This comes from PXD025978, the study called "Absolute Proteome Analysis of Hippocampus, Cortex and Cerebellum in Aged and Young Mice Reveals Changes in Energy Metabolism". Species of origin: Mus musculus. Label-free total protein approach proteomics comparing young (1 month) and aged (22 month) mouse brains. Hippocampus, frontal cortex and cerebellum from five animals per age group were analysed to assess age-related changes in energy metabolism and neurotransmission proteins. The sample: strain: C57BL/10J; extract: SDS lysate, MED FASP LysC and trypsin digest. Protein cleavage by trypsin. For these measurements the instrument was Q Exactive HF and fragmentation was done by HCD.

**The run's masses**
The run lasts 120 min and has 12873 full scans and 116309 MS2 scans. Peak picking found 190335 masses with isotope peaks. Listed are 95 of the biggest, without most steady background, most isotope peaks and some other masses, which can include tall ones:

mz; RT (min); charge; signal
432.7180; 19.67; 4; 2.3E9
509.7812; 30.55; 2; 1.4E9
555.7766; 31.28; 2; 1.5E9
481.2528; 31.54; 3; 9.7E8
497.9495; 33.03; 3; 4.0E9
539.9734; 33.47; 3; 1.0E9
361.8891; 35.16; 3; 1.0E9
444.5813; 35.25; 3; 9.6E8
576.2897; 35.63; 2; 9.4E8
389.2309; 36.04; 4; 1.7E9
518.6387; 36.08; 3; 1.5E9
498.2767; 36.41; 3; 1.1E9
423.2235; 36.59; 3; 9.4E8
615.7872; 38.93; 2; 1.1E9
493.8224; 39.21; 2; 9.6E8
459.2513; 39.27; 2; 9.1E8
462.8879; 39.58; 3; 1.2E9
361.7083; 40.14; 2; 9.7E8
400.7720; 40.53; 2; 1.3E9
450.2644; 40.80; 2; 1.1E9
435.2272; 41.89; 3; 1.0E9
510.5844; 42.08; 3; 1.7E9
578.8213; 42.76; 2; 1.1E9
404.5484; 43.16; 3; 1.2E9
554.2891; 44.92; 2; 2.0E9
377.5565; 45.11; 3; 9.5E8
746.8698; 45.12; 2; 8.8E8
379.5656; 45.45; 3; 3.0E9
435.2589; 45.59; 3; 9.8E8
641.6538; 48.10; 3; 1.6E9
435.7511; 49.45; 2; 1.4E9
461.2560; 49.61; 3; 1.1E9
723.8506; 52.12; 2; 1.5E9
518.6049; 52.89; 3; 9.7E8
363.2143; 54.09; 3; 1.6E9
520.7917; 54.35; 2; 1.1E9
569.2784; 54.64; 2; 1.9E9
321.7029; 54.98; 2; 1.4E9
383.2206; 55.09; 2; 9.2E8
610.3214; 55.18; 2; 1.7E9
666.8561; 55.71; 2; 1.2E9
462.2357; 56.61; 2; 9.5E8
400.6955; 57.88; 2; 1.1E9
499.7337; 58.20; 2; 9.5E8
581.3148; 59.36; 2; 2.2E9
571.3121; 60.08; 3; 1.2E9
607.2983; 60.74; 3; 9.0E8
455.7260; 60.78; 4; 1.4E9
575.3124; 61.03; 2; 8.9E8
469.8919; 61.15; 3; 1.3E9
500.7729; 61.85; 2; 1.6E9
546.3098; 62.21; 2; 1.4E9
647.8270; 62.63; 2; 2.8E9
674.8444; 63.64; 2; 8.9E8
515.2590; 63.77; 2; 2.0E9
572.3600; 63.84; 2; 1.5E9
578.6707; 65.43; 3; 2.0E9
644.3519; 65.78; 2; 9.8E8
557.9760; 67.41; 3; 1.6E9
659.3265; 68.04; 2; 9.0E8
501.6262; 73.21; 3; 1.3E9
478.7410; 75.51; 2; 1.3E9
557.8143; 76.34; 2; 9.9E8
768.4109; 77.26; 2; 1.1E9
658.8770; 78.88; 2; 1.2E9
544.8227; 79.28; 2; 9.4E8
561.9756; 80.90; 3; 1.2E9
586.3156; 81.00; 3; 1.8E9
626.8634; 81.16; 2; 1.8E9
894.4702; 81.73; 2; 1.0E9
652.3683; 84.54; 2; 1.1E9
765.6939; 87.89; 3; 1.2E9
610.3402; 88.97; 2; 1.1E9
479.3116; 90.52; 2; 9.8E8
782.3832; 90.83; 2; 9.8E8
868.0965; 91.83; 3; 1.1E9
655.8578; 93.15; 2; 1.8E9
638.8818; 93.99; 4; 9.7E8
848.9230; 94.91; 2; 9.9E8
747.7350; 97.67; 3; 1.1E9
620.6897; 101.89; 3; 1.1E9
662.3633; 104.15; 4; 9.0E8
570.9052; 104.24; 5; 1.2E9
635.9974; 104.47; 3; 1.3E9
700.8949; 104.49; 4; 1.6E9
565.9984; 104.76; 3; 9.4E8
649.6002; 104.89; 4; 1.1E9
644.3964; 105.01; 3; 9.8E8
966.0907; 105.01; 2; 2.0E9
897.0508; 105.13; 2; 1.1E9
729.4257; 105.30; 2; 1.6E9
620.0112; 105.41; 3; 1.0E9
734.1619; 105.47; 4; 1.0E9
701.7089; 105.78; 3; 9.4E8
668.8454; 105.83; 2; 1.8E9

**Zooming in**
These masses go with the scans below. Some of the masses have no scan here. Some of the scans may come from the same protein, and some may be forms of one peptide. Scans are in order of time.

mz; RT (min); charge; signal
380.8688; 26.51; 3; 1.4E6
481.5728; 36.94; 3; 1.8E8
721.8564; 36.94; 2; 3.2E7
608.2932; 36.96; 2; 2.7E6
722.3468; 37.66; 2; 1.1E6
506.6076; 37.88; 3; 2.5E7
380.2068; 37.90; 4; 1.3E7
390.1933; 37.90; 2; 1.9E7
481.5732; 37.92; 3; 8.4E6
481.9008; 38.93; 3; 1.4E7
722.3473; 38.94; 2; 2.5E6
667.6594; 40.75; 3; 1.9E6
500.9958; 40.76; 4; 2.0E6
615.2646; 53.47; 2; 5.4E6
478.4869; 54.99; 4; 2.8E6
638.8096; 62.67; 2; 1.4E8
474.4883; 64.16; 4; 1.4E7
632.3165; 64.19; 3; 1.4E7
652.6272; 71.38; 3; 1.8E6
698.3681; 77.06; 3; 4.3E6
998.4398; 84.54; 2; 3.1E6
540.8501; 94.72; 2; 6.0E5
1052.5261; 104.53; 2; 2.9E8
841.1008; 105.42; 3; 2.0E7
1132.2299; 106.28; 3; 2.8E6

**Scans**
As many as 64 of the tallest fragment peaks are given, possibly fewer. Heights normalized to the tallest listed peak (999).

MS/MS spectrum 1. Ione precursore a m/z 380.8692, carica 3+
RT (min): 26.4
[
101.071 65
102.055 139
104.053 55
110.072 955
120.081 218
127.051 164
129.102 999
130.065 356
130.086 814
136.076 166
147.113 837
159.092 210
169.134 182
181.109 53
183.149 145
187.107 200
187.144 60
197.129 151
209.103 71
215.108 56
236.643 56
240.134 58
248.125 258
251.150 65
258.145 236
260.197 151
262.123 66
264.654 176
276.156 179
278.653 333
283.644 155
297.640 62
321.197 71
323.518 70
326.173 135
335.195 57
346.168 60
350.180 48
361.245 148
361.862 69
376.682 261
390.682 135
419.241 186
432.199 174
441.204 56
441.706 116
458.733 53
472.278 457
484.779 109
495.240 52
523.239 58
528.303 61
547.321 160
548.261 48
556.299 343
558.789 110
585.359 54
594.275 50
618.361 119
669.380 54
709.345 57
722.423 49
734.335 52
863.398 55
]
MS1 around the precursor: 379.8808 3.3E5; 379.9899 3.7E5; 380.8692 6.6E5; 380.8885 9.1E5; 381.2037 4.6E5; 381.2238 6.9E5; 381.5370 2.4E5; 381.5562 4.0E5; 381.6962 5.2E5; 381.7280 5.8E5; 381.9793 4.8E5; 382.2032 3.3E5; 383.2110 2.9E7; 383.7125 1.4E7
Best candidate: GDGRHAWTLK
Conf.: near certain
Ion assignments: y(1)-18 at 129.10 | imm. H at 110.07 | y(1) at 147.11 | y(1)-17 at 130.09 | imm. W at 159.09 | b(8)-18^2 at 432.20 | y(4) at 547.32 | y(2) at 260.20 | y(3) at 361.25 | b(7)^2 at 390.68 | y(5) at 618.36 | y(8)^2 at 484.78 | y(8)^3 at 323.52 | y(9)^3 at 361.86 | b(5)^2 at 262.12 | b(6)^2 at 297.64 | b(5) at 523.24 | b(8)^2 at 441.20 | b(8)-18 at 863.40 | a(5) at 495.24 | b(6) at 594.28

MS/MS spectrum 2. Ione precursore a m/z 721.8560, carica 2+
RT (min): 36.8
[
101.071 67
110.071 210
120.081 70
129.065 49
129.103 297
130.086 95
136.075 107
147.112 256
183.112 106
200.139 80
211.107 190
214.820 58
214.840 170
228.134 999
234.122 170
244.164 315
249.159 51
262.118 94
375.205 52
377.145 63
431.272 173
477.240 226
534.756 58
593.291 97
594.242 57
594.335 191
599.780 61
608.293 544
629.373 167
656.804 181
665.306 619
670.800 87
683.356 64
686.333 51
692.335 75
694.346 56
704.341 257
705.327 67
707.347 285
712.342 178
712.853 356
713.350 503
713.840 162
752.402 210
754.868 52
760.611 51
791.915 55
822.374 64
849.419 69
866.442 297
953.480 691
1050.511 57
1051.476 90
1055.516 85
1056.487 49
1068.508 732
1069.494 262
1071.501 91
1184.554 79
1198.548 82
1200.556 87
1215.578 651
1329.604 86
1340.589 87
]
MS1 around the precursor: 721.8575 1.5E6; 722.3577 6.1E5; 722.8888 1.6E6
Best candidate: INFDSNSAYRQK
Conf.: near certain
Ion assignments: b(2) at 228.13 | y(9) at 1068.51 | y(8) at 953.48 | y(10) at 1215.58 | y(11)^2 at 665.31 | y(10)^2 at 608.29 | prec-17^2 at 713.35 | prec-18^2 at 712.85 | y(1)-18 at 129.10 | y(7) at 866.44 | y(1) at 147.11 | y(8)^2 at 477.24 | y(6) at 752.40 | y(4) at 594.34 | b(2)-17 at 211.11 | y(11)-17^2 at 656.80 | y(3) at 431.27 | int. NF-28 at 234.12 | imm. Y at 136.08 | y(1)-17 at 130.09 | int. NF at 262.12 | y(9)-17 at 1051.48 | y(11) at 1329.60 | y(10)-17 at 1198.55 | a(2) at 200.14 | imm. F at 120.08 | y(7)-17 at 849.42 | imm. Q at 101.07 | int. NFD at 377.15 | y(10)-17^2 at 599.78 | y(9)^2 at 534.76 | y(9)-18 at 1050.51 | b(3) at 375.21

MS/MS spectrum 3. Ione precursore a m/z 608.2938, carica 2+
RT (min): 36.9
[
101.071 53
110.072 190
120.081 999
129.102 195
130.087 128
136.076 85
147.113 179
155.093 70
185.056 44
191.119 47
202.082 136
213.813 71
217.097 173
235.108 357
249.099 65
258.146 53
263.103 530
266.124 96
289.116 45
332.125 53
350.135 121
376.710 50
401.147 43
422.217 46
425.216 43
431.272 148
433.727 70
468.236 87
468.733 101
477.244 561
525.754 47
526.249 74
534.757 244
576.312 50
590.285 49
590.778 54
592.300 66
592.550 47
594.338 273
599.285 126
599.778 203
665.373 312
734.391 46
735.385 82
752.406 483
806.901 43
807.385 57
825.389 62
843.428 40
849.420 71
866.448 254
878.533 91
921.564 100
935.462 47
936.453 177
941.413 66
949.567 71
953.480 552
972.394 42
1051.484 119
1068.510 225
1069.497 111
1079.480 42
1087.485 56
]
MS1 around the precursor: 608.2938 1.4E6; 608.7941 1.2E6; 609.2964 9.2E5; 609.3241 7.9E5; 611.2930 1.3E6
Against scan 2, this peptide measures about 227.12 Da lighter. The two peak together, so the shorter may have broken off the longer in the ion source. Recurring here: scan 2's y(3), y(4), y(6), y(7), y(8), y(8)^2, y(9) and y(9)^2.
Best candidate: FDSNSAYRQK
Conf.: near certain
Ion assignments: imm. F at 120.08 | y(8)^2 at 477.24 | y(8) at 953.48 | b(2) at 263.10 | y(6) at 752.41 | a(2) at 235.11 | y(5) at 665.37 | y(4) at 594.34 | y(7) at 866.45 | y(9)^2 at 534.76 | y(9) at 1068.51 | prec-17^2 at 599.78 | y(1)-18 at 129.10 | y(1) at 147.11 | y(8)-17 at 936.45 | y(3) at 431.27 | int. SN at 202.08 | y(1)-17 at 130.09 | prec-18^2 at 599.29 | b(3) at 350.14 | y(9)-17 at 1051.48 | y(8)-17^2 at 468.73 | y(8)-18^2 at 468.24 | imm. Y at 136.08 | y(6)-17 at 735.39 | y(9)-17^2 at 526.25 | y(7)-17 at 849.42 | y(7)^2 at 433.73 | b(8) at 941.41 | b(3)-18 at 332.13 | y(2)-17 at 258.15 | imm. Q at 101.07 | y(6)^2 at 376.71 | y(8)-18 at 935.46 | y(9)-18^2 at 525.75 | y(6)-18 at 734.39 | int. SNS at 289.12 | y(7)-17^2 at 425.22

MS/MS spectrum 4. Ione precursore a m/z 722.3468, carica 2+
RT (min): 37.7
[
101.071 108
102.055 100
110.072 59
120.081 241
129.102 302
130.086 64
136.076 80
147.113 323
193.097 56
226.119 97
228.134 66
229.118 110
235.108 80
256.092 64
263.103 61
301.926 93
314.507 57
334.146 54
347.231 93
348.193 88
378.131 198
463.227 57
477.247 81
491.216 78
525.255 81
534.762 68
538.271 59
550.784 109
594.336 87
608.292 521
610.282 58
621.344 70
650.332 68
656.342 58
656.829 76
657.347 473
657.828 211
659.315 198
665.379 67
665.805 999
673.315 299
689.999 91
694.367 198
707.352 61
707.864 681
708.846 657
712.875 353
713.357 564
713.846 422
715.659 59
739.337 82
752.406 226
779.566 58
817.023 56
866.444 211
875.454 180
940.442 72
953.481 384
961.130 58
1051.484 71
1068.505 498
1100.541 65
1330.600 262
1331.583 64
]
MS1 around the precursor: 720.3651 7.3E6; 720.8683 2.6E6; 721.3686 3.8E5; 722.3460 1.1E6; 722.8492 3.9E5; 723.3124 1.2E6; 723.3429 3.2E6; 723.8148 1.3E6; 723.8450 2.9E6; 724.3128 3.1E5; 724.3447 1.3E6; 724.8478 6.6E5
Against scan 2, the neutral mass is about 0.98 Da heavier. Shared peaks include that scan's y(4), y(6), y(7), y(8), y(8)^2, y(9), y(9)^2 and y(10)^2. Moved by the same mass, divided by the ion's charge: that scan's b(2) to 229.12, y(11) to 1330.60, y(11)^2 to 665.81.
Best candidate: IN[Deamidated]FDSNSAYRQK
Conf.: near certain
Ion assignments: y(11)^2 at 665.81 | y(10)^2 at 608.29 | y(9) at 1068.51 | y(8) at 953.48 | y(1) at 147.11 | y(1)-18 at 129.10 | y(11) at 1330.60 | imm. F at 120.08 | y(6) at 752.41 | y(7) at 866.44 | int. N[Deamidated]FD at 378.13 | b(2) at 229.12 | imm. Q at 101.07 | a(3) at 348.19 | y(4) at 594.34 | y(8)^2 at 477.25 | imm. Y at 136.08 | int. AY at 235.11 | b(4) at 491.22 | y(9)-17 at 1051.48 | y(9)^2 at 534.76 | y(5) at 665.38 | y(1)-17 at 130.09 | int. N[Deamidated]F at 263.10

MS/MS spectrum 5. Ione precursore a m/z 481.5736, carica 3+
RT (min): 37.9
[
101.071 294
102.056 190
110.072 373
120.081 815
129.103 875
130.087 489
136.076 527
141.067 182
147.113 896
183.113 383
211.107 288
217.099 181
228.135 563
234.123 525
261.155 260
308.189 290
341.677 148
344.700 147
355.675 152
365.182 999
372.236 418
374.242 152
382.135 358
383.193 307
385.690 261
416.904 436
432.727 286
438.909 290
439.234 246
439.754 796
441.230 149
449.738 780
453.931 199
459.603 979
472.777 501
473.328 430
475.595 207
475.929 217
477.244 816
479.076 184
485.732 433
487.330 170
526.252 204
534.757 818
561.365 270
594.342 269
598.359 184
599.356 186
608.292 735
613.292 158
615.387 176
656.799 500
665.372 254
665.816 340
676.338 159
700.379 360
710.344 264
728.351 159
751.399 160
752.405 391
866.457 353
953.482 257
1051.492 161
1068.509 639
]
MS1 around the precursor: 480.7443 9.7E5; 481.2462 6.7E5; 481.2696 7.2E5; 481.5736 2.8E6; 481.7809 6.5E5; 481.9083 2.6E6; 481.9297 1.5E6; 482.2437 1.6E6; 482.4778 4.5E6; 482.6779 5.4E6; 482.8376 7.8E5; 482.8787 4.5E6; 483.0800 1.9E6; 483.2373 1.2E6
The same neutral mass as scan 2, in a different charge state. The peaks in common include scan 2's y(4), y(6), y(7), y(8), y(8)^2, y(9), y(9)^2 and y(10)^2.
Best candidate: INFDSNSAYRQK
Conf.: near certain
Ion assignments: y(1) at 147.11 | y(1)-18 at 129.10 | y(9)^2 at 534.76 | y(8)^2 at 477.24 | imm. F at 120.08 | y(10)^2 at 608.29 | y(9) at 1068.51 | b(2) at 228.14 | imm. Y at 136.08 | y(11)-17^2 at 656.80 | y(1)-17 at 130.09 | y(6) at 752.41 | y(7) at 866.46 | imm. Q at 101.07 | b(2)-17 at 211.11 | y(4) at 594.34 | y(8) at 953.48 | y(5) at 665.37

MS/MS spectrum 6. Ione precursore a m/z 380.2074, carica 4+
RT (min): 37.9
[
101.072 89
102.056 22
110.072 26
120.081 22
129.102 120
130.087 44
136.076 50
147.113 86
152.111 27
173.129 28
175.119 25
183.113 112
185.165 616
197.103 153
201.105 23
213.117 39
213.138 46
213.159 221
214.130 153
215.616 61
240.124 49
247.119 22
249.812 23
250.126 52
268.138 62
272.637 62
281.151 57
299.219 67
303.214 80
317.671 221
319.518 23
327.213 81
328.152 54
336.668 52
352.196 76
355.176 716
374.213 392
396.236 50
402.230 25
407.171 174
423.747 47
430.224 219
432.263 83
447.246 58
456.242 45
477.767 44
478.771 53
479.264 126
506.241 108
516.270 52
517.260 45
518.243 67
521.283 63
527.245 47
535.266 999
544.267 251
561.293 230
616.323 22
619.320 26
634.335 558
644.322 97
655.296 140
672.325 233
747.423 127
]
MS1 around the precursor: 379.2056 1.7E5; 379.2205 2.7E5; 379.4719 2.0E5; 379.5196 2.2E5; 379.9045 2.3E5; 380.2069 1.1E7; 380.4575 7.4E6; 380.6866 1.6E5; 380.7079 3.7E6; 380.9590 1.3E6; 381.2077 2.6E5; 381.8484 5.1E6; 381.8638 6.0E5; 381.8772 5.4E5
Best candidate: GRICNQVLVCERK
Conf.: near certain
Ion assignments: y(4) at 535.27 | int. VL-28 at 185.17 | y(5) at 634.34 | y(6)^2 at 374.21 | b(5) at 544.27 | b(6) at 672.33 | int. VL at 213.16 | y(5)^2 at 317.67 | b(4) at 430.22 | b(2)-17 at 197.10 | b(2) at 214.13 | b(6)-17 at 655.30 | y(6) at 747.42 | y(8)-17^2 at 479.26 | y(1)-18 at 129.10 | imm. Q at 101.07 | y(1) at 147.11 | b(3) at 327.21 | y(2) at 303.21 | y(4)-17 at 518.24 | a(3) at 299.22 | b(5)^2 at 272.64 | y(4)^2 at 268.14 | b(4)^2 at 215.62 | b(6)-17^2 at 328.15 | y(8)-18^2 at 478.77 | a(5) at 516.27 | b(6)^2 at 336.67 | b(5)-17 at 527.25 | y(7)^2 at 423.75 | y(4)-18 at 517.26 | y(1)-17 at 130.09 | y(2)^2 at 152.11 | a(4) at 402.23 | y(6)^3 at 249.81 | imm. E at 102.06 | y(5)-18 at 616.32

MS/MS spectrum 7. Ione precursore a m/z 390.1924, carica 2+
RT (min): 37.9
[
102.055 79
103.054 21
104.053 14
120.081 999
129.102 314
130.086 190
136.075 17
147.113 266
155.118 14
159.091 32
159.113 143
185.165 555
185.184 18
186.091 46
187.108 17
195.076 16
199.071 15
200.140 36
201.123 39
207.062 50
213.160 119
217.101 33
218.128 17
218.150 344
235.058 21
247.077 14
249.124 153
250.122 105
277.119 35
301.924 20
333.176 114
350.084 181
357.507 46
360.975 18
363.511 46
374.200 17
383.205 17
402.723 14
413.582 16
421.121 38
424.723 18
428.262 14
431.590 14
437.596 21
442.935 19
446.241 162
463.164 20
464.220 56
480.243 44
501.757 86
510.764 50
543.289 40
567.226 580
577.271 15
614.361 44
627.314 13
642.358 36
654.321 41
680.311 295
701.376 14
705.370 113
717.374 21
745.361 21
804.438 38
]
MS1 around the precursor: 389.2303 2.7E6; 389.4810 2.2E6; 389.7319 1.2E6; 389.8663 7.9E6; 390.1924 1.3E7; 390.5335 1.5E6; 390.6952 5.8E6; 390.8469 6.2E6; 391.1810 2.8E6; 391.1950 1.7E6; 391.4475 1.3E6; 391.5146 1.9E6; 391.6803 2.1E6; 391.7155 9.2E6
Best candidate: VLCMDAK
Conf.: near certain
Ion assignments: y(5) at 567.23 | a(2) at 185.17 | y(2) at 218.15 | y(1)-18 at 129.10 | y(6) at 680.31 | y(1) at 147.11 | y(1)-17 at 130.09 | int. CMD at 350.08 | b(2) at 213.16 | y(3) at 333.18 | y(4) at 464.22 | int. CM-28 at 207.06 | y(2)-17 at 201.12 | int. CMDA at 421.12 | y(2)-18 at 200.14 | int. LC at 217.10 | int. CM at 235.06 | int. MD at 247.08 | imm. M at 104.05

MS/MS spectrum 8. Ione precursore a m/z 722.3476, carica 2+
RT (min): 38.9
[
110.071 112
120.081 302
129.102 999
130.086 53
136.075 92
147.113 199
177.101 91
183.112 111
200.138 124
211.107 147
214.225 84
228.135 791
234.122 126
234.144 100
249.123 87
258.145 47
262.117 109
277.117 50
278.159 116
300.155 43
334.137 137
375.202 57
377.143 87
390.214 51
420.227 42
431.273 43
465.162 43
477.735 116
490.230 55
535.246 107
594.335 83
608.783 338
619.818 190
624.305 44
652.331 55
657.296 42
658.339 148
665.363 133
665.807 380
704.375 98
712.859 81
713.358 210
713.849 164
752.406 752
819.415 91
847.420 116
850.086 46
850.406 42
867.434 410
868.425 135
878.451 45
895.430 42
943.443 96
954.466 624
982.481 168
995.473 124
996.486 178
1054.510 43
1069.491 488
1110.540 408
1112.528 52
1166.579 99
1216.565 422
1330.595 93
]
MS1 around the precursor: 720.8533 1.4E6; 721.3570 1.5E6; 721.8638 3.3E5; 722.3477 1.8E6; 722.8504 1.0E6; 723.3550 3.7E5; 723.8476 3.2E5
The same precursor as scan 4. A modification may sit on another residue here, which would move the fragments between the two sites. The peaks in common include scan 4's y(1), y(4), y(5), y(6), y(11) and y(11)^2.
Best candidate: INFDSN[Deamidated]SAYRQK
Conf.: near certain
Ion assignments: y(1)-18 at 129.10 | b(2) at 228.14 | y(6) at 752.41 | y(8) at 954.47 | y(9) at 1069.49 | y(10) at 1216.57 | y(7) at 867.43 | y(11)^2 at 665.81 | y(10)^2 at 608.78 | imm. F at 120.08 | y(1) at 147.11 | b(2)-17 at 211.11 | y(5) at 665.36 | int. NF-28 at 234.12 | a(2) at 200.14 | y(8)^2 at 477.74 | int. NF at 262.12 | y(9)^2 at 535.25 | y(11) at 1330.60 | imm. Y at 136.08 | int. NFD at 377.14 | y(4) at 594.34 | b(3) at 375.20 | b(4) at 490.23 | y(1)-17 at 130.09 | y(2)-17 at 258.15 | y(3) at 431.27 | int. FDSN[Deamidated] at 465.16 | y(11)-17^2 at 657.30 | y(7)-17 at 850.41

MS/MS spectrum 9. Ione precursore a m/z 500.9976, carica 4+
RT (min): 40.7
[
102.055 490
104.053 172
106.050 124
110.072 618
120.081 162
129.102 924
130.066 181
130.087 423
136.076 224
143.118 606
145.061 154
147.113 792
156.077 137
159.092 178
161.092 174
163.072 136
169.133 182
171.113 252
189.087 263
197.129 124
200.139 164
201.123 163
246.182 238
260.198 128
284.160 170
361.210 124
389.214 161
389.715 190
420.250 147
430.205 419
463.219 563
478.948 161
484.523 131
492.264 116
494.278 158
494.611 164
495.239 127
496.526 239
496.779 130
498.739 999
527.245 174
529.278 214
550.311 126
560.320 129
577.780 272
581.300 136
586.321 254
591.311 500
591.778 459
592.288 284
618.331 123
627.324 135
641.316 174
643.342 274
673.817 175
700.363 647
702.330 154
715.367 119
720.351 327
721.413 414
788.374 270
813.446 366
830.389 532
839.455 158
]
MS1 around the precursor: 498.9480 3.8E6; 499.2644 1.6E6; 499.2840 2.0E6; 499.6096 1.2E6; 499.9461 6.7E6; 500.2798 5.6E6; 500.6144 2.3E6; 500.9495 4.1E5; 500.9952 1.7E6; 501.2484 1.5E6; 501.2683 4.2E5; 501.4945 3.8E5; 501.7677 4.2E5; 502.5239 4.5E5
Best candidate: RSGEVMQHAWVEGNSSVK
Conf.: near certain
Ion assignments: b(9)^2 at 498.74 | y(1)-18 at 129.10 | y(1) at 147.11 | imm. H at 110.07 | b(8)^2 at 463.22 | y(6) at 591.31 | imm. E at 102.06 | b(10)^2 at 591.78 | y(1)-17 at 130.09 | b(4) at 430.21 | y(7) at 720.35 | b(7) at 788.37 | y(2) at 246.18 | b(5) at 529.28 | imm. W at 159.09 | b(11)^2 at 641.32 | imm. M at 104.05 | y(4) at 420.25

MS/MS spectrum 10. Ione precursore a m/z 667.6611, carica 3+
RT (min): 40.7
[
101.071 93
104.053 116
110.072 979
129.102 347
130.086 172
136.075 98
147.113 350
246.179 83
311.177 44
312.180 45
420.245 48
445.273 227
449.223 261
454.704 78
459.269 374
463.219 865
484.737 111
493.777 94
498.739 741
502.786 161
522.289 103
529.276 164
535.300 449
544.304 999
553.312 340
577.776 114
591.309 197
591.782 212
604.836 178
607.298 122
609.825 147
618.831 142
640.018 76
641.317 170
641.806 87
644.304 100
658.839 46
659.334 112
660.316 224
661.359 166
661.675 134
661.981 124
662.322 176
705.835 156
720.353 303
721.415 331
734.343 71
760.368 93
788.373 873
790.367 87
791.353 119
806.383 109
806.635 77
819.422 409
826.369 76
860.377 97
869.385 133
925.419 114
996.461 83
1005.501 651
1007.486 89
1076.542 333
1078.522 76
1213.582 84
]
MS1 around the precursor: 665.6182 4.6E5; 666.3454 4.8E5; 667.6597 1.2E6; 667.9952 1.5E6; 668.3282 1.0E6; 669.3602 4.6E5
The same neutral mass as scan 9, in a different charge state and at about the same time. The peaks in common include scan 9's b(9)^2, b(10)^2, b(11)^2, y(1), y(2), y(4), y(6) and y(7).
Best candidate: RSGEVMQHAWVEGNSSVK
Conf.: near certain
Ion assignments: imm. H at 110.07 | b(7) at 788.37 | b(8)^2 at 463.22 | b(9)^2 at 498.74 | y(9) at 1005.50 | y(8) at 819.42 | y(1) at 147.11 | y(1)-18 at 129.10 | y(10) at 1076.54 | y(7) at 720.35 | b(6) at 660.32 | b(10)^2 at 591.78 | y(6) at 591.31 | y(12)-18^2 at 662.32 | y(1)-17 at 130.09 | b(11)^2 at 641.32 | b(5) at 529.28 | b(12)^2 at 705.84 | b(16)-18^2 at 869.39 | prec-17^3 at 661.98 | y(11)^2 at 607.30 | b(14)^2 at 791.35 | imm. M at 104.05 | b(8) at 925.42 | imm. Q at 101.07 | y(11) at 1213.58 | y(2) at 246.18 | b(9) at 996.46 | b(8)-17^2 at 454.70 | b(15)-17^2 at 826.37 | b(13)^2 at 734.34 | y(4) at 420.25

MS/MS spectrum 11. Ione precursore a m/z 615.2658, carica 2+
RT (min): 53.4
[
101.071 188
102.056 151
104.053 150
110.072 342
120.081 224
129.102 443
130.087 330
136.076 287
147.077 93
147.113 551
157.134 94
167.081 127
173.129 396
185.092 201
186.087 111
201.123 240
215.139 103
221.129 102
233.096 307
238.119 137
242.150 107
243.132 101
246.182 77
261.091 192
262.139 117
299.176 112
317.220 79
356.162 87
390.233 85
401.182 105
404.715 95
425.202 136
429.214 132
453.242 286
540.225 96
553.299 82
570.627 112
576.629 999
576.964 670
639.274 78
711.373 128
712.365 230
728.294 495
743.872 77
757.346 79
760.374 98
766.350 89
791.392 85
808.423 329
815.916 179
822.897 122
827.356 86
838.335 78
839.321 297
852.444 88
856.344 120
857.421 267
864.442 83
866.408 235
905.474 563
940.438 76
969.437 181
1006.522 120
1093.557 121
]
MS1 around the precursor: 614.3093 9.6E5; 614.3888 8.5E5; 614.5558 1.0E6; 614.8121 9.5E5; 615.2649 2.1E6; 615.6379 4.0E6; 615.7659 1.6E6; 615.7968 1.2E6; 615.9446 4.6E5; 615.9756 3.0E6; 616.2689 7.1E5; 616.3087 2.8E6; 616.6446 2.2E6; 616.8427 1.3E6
Best candidate: EMLQGMDYDK
Conf.: near certain
Ion assignments: y(1) at 147.11 | y(6) at 728.29 | y(1)-18 at 129.10 | y(1)-17 at 130.09 | a(2) at 233.10 | y(7)-17 at 839.32 | imm. Y at 136.08 | b(2) at 261.09 | imm. Q at 101.07 | y(8) at 969.44 | a(1) at 102.06 | imm. M at 104.05 | y(3) at 425.20 | y(7) at 856.34 | y(2) at 262.14 | y(4) at 540.23 | b(3)-18 at 356.16 | y(7)-18 at 838.34

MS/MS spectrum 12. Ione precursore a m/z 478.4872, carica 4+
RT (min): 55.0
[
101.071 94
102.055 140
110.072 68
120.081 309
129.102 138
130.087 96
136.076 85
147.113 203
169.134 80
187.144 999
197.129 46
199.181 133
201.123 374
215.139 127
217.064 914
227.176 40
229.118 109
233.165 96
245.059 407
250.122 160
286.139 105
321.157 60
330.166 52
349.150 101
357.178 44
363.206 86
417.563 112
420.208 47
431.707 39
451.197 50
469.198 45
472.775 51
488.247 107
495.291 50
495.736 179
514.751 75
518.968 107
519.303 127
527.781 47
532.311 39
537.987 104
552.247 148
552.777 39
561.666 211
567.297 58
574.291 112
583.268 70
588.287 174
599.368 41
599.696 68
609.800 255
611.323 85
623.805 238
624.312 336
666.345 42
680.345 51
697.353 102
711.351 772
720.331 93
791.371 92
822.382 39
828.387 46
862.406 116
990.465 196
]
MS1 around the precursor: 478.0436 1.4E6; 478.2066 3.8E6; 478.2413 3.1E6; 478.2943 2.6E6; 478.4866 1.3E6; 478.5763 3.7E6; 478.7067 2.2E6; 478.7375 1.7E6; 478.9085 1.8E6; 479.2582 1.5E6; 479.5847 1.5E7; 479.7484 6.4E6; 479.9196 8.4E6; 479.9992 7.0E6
Best candidate: YPRREYYFAITM[Oxidation]ER
Conf.: very likely
Ion assignments: b(9)^2 13C at 624.31 | imm. F at 120.08 | b(9)^2 at 623.81 | b(8)^2 at 588.29 | y(4) at 552.25 | imm. E at 102.06 | y(4)-64 at 488.25 | imm. Y at 136.08 | b(7)^2 at 514.75 | b(10)^2 at 680.35 | y(3) at 451.20
Probable co-eluting peptide: TIDLGAAAHYTGDK (3+, m/z 478.24): y(1) at 147.11 | b(2) at 215.14 | b(3) at 330.17 | y(4) at 420.21 | y(6) at 720.33 | y(7) at 791.37 | y(8) at 862.41 | y(10) at 990.47

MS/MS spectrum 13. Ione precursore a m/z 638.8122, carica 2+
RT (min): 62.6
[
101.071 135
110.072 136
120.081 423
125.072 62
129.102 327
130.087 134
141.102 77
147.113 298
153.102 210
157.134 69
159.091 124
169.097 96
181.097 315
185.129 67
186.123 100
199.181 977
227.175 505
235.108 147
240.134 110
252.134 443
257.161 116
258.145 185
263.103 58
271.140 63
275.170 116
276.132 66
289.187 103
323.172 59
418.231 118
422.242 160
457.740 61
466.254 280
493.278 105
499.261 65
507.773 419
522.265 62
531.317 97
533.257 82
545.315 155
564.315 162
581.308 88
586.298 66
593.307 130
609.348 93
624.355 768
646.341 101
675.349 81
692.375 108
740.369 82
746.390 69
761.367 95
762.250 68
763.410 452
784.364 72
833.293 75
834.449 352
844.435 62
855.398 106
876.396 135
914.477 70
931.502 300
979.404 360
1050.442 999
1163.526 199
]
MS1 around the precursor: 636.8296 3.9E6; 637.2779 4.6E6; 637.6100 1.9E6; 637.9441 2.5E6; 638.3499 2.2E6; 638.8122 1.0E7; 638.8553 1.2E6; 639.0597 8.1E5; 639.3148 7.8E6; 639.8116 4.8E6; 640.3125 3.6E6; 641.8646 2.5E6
Best candidate: ILACDDLDEAAK
Conf.: near certain
Ion assignments: y(10) at 1050.44 | a(2) at 199.18 | b(2) at 227.18 | y(9) at 979.40 | y(1)-18 at 129.10 | y(1) at 147.11 | y(11) at 1163.53 | y(8) at 876.40 | y(1)-17 at 130.09 | y(4) at 418.23 | y(3) at 289.19 | y(6) at 646.34 | y(7) at 761.37 | y(5) at 533.26

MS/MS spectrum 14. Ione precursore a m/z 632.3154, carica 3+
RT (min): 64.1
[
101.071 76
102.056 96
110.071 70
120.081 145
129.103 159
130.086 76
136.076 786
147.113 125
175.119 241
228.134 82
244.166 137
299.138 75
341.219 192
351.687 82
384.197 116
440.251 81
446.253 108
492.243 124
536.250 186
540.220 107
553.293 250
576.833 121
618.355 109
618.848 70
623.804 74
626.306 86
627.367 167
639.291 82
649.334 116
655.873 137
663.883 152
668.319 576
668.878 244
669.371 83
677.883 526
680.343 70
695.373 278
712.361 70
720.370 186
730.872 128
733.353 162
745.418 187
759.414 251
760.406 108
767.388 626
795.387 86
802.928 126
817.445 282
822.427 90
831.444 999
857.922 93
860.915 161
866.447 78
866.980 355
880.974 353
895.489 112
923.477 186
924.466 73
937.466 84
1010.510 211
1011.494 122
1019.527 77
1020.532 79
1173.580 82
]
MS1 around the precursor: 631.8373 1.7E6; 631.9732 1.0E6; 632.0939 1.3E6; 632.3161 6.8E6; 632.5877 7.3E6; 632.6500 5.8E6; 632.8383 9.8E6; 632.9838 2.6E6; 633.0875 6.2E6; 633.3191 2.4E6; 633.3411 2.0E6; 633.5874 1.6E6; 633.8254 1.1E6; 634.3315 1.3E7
Relative to scan 12, this peptide measures about 16.00 Da lighter. The peaks in common include that scan's b(9)^2 and b(10)^2. Shifted by that mass: scan 12's y(4) to 536.25.
Best candidate: YPRREYYFAITMER
Conf.: near certain
Ion assignments: imm. Y at 136.08 | y(1) at 175.12 | y(6) at 720.37 | y(4) at 536.25 | b(13)^2 at 860.92 | imm. F at 120.08 | b(11)^2 at 730.87 | y(5) at 649.33 | imm. E at 102.06 | y(13)-17^2 at 857.92 | prec-18^3 at 626.31 | b(5)^2 at 351.69 | y(13)^2 at 866.45 | b(9)^2 at 623.80 | b(10)^2 at 680.34

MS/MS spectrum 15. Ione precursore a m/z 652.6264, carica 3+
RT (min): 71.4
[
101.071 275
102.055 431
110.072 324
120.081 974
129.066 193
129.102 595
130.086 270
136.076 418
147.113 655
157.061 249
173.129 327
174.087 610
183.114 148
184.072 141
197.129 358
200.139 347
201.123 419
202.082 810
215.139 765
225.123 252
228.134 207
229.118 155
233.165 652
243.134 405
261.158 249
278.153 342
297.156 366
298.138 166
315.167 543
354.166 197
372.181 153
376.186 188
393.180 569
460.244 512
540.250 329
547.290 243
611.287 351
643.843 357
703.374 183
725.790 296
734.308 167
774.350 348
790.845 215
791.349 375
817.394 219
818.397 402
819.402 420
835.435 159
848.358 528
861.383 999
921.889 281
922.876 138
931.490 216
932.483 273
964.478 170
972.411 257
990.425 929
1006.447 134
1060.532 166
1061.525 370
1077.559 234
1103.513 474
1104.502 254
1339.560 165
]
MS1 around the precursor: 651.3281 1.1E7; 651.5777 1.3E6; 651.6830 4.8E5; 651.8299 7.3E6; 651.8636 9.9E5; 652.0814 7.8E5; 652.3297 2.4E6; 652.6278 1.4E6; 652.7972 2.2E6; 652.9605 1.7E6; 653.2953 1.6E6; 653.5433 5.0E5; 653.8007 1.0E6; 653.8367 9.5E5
Best candidate: IFDLQDW[Dioxidation]SQEDERDK
Conf.: very likely
Ion assignments: imm. F at 120.08 | y(1) at 147.11 | a(2) at 233.17 | y(1)-18 at 129.10 | y(13)^2 at 848.36 | imm. E at 102.06 | y(6) at 791.35 | y(11)-17^2 at 725.79 | y(14)^2 at 921.89 | imm. Q at 101.07 | y(1)-17 at 130.09 | b(2) at 261.16 | y(4) at 547.29 | y(12)^2 at 790.85 | b(3) at 376.19 | y(11)^2 at 734.31 | y(10) at 1339.56 | y(8) at 1006.45

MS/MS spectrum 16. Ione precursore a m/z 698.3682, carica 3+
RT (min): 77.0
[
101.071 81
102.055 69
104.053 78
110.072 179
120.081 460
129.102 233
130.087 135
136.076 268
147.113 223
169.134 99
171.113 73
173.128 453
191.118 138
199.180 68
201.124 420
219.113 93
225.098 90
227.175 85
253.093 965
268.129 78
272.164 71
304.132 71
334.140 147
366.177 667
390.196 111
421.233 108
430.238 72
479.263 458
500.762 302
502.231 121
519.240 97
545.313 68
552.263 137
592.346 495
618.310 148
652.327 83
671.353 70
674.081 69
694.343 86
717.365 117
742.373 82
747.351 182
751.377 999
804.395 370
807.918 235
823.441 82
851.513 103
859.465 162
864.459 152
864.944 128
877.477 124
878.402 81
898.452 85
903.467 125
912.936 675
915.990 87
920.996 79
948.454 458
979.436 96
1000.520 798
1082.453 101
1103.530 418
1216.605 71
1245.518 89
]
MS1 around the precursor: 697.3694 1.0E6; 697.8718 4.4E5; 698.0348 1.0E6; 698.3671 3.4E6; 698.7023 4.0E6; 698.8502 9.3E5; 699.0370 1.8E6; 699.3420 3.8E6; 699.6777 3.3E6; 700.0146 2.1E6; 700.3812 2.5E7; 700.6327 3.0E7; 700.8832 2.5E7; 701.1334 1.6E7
Best candidate: DHILLPTSICPVSGDRQGGK
Conf.: near certain
Ion assignments: y(15)^2 at 751.38 | b(2) at 253.09 | y(10) at 1000.52 | b(3) at 366.18 | b(5) at 592.35 | b(4) at 479.26 | int. SI-28 at 173.13 | int. SI at 201.12 | y(11) at 1103.53 | y(8) at 804.40 | y(10)^2 at 500.76 | y(16)^2 at 807.92 | y(1)-18 at 129.10 | y(1) at 147.11 | imm. H at 110.07 | b(8)-18 at 859.47 | y(17)^2 at 864.46 | y(11)^2 at 552.26 | y(1)-17 at 130.09 | y(9) at 903.47 | b(8) at 877.48 | int. PTSIC at 502.23 | y(7) at 717.37 | a(2) at 225.10 | y(14)-17^2 at 694.34 | int. IL at 227.18 | y(13)^2 at 652.33 | y(15)-18^2 at 742.37 | imm. Q at 101.07 | y(18)^2 at 921.00 | b(8)-18^2 at 430.24 | y(12) at 1216.61 | int. SIC at 304.13 | int. IL-28 at 199.18 | y(5) at 545.31

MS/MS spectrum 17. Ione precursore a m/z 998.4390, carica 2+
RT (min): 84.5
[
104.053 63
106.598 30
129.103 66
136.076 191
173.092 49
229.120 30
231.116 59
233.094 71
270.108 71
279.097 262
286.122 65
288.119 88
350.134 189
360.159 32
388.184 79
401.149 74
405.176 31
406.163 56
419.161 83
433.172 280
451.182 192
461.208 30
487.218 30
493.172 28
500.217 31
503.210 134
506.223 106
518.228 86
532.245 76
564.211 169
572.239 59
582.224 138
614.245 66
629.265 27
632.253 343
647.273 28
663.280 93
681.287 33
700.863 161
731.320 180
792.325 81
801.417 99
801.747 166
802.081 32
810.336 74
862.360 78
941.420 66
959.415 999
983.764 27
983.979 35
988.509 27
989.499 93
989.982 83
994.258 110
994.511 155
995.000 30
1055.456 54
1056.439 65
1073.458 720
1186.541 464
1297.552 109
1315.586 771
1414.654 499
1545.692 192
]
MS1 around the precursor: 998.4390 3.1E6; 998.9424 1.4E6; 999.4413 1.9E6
Best candidate: YDATMVEINPMVEDSD[Dehydrated]GK
Conf.: toss-up
Also possible: YDATMVEINPMVEDS[Dehydrated]DGK - long shot; YDATMVEINPMVED[Dehydrated]SDGK - long shot
The peaks do not settle the modification site.
Ion assignments (best match): y(9) at 959.42 | y(12) at 1315.59 | y(10) at 1073.46 | y(13) at 1414.65 | y(11) at 1186.54 | y(6) at 632.25 | b(4)-18 at 433.17 | b(2) at 279.10 | b(4) at 451.18 | y(14) at 1545.69 | imm. Y at 136.08 | b(3) at 350.13 | y(7) at 731.32 | b(5)-18 at 564.21 | b(5) at 582.22 | y(5) at 503.21 | b(6)-18 at 663.28 | int. DAT at 288.12 | int. DATM at 419.16 | b(7)-18 at 792.33 | y(4) at 388.18 | y(8) at 862.36 | b(7) at 810.34 | int. TM at 233.09 | int. DAT-18 at 270.11 | y(1)-18 at 129.10 | y(6)-18 at 614.25 | y(10)-17 at 1056.44 | imm. M at 104.05 | int. MV at 231.12 | int. PMVED at 572.24 | y(10)-18 at 1055.46 | int. AT at 173.09 | b(6) at 681.29 | int. MVE at 360.16 | int. VE at 229.12 | int. TMVE at 461.21

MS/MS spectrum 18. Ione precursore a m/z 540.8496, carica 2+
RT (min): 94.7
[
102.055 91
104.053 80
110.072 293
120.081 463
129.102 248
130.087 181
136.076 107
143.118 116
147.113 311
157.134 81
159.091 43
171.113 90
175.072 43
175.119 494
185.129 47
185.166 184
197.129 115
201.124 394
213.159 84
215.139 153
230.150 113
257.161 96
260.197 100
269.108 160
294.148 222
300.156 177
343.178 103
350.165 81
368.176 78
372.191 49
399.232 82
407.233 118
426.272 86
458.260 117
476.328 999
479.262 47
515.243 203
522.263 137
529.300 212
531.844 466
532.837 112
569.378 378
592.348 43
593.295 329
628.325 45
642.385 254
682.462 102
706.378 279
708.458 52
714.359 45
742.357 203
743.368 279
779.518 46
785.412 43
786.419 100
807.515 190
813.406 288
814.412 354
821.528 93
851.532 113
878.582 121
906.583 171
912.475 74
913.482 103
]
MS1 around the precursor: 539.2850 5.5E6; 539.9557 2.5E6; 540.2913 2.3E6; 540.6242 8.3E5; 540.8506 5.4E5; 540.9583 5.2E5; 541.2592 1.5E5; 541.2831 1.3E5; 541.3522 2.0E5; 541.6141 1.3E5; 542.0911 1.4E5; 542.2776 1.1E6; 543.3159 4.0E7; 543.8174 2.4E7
Best candidate: EIRIPVVVR
Conf.: near certain
Ion assignments: y(8)^2 at 476.33 | y(1) at 175.12 | prec-18^2 at 531.84 | y(5) at 569.38 | b(7) at 807.52 | b(8) at 906.58 | a(2) at 215.14 | a(8) at 878.58 | y(6) at 682.46 | y(2)-17 at 257.16 | a(1) at 102.06 | b(3) at 399.23 | a(7) at 779.52 | b(5)-17 at 592.35

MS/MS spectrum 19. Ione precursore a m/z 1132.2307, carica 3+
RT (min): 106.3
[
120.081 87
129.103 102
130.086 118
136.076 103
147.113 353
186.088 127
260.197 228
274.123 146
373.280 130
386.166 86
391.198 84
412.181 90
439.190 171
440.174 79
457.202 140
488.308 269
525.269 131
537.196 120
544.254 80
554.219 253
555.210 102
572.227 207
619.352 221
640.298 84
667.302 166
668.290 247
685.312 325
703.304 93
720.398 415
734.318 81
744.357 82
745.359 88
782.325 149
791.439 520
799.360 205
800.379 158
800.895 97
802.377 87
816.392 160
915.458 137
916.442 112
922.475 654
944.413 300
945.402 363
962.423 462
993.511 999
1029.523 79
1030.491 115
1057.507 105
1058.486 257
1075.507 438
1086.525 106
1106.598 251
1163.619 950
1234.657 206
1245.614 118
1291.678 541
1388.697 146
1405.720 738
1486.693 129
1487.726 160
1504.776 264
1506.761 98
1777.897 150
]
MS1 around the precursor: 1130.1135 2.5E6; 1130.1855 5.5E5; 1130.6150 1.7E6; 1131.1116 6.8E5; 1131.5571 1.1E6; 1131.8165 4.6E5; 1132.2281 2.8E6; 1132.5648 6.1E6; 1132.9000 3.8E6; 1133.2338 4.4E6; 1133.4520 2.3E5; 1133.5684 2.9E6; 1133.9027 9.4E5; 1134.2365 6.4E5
Best candidate: EAANADINYIGLDGSIGCLVNGAGLAMATMDIIK
Conf.: near certain
Ion assignments: y(9) at 993.51 | y(11) at 1163.62 | y(14) at 1405.72 | y(8) at 922.48 | y(13) at 1291.68 | y(7) at 791.44 | b(9) at 962.42 | b(10) at 1075.51 | y(6) at 720.40 | b(9)-17 at 945.40 | y(1) at 147.11 | b(7) at 685.31 | b(9)-18 at 944.41 | y(4) at 488.31 | y(15) at 1504.78 | b(10)-17 at 1058.49 | b(6)-18 at 554.22 | y(10) at 1106.60 | b(7)-17 at 668.29 | y(2) at 260.20 | y(5) at 619.35 | b(6) at 572.23 | y(12) at 1234.66 | b(8) at 799.36 | b(5)-18 at 439.19 | b(7)-18 at 667.30 | y(18) at 1777.90 | b(8)-17 at 782.33 | int. IGC at 274.12 | y(14)-17 at 1388.70 | b(5) at 457.20 | y(3) at 373.28 | b(15)-18 at 1486.69 | int. AN at 186.09 | y(1)-17 at 130.09 | b(12) at 1245.61 | imm. Y at 136.08 | y(1)-18 at 129.10 | b(6)-17 at 555.21 | b(4) at 386.17 | int. INY at 391.20 | b(5)-17 at 440.17

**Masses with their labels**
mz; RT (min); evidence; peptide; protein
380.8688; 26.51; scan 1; GDGRHAWTLK; Dgkg
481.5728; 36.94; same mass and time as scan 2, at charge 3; INFDSNSAYRQK; Sucla2
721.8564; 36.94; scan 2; INFDSNSAYRQK; Sucla2
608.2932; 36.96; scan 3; FDSNSAYRQK; Sucla2
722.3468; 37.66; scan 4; IN[Deamidated]FDSNSAYRQK; Sucla2
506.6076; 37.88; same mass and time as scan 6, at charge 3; GRICNQVLVCERK; Sucla2
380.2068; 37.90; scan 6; GRICNQVLVCERK; Sucla2
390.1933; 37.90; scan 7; VLCMDAK; Sucla2
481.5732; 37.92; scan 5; INFDSNSAYRQK; Sucla2
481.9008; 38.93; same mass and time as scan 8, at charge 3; INFDSN[Deamidated]SAYRQK; Sucla2
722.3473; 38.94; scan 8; INFDSN[Deamidated]SAYRQK; Sucla2
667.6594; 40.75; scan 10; RSGEVMQHAWVEGNSSVK; Dgkg
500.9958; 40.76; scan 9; RSGEVMQHAWVEGNSSVK; Dgkg
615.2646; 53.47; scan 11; EMLQGMDYDK; Dgkg
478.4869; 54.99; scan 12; YPRREYYFAITM[Oxidation]ER; Sucla2
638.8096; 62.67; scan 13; ILACDDLDEAAK; Sucla2
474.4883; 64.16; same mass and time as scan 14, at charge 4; YPRREYYFAITMER; Sucla2
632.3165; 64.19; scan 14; YPRREYYFAITMER; Sucla2
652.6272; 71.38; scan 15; IFDLQDW[Dioxidation]SQEDERDK; Sucla2
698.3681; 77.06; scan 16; DHILLPTSICPVSGDRQGGK; Dgkg
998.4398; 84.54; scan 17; YDATMVEINPMVEDSD[Dehydrated]GK (site uncertain); Sucla2
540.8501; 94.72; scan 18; EIRIPVVVR; Sucla2
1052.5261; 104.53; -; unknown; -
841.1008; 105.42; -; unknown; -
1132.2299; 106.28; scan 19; EAANADINYIGLDGSIGCLVNGAGLAMATMDIIK; Sucla2

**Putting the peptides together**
- Scans 1, 9, 10, 11 and 16: 4 peptides of Diacylglycerol kinase gamma (Dgkg, Q91WG7). These scans cover residues 224-233, 265-274, 327-344 and 387-406 of its 788 residues.
- Scans 2, 3, 4, 5, 6, 7, 8, 12, 13, 14, 15, 17, 18 and 19: 10 peptides of Succinate--CoA ligase [ADP-forming] subunit beta, mitochondrial (Sucla2, Q9Z2I9). These scans cover residues 149-175, 250-286, 288-336, 399-407 and 427-438 of its 463 residues.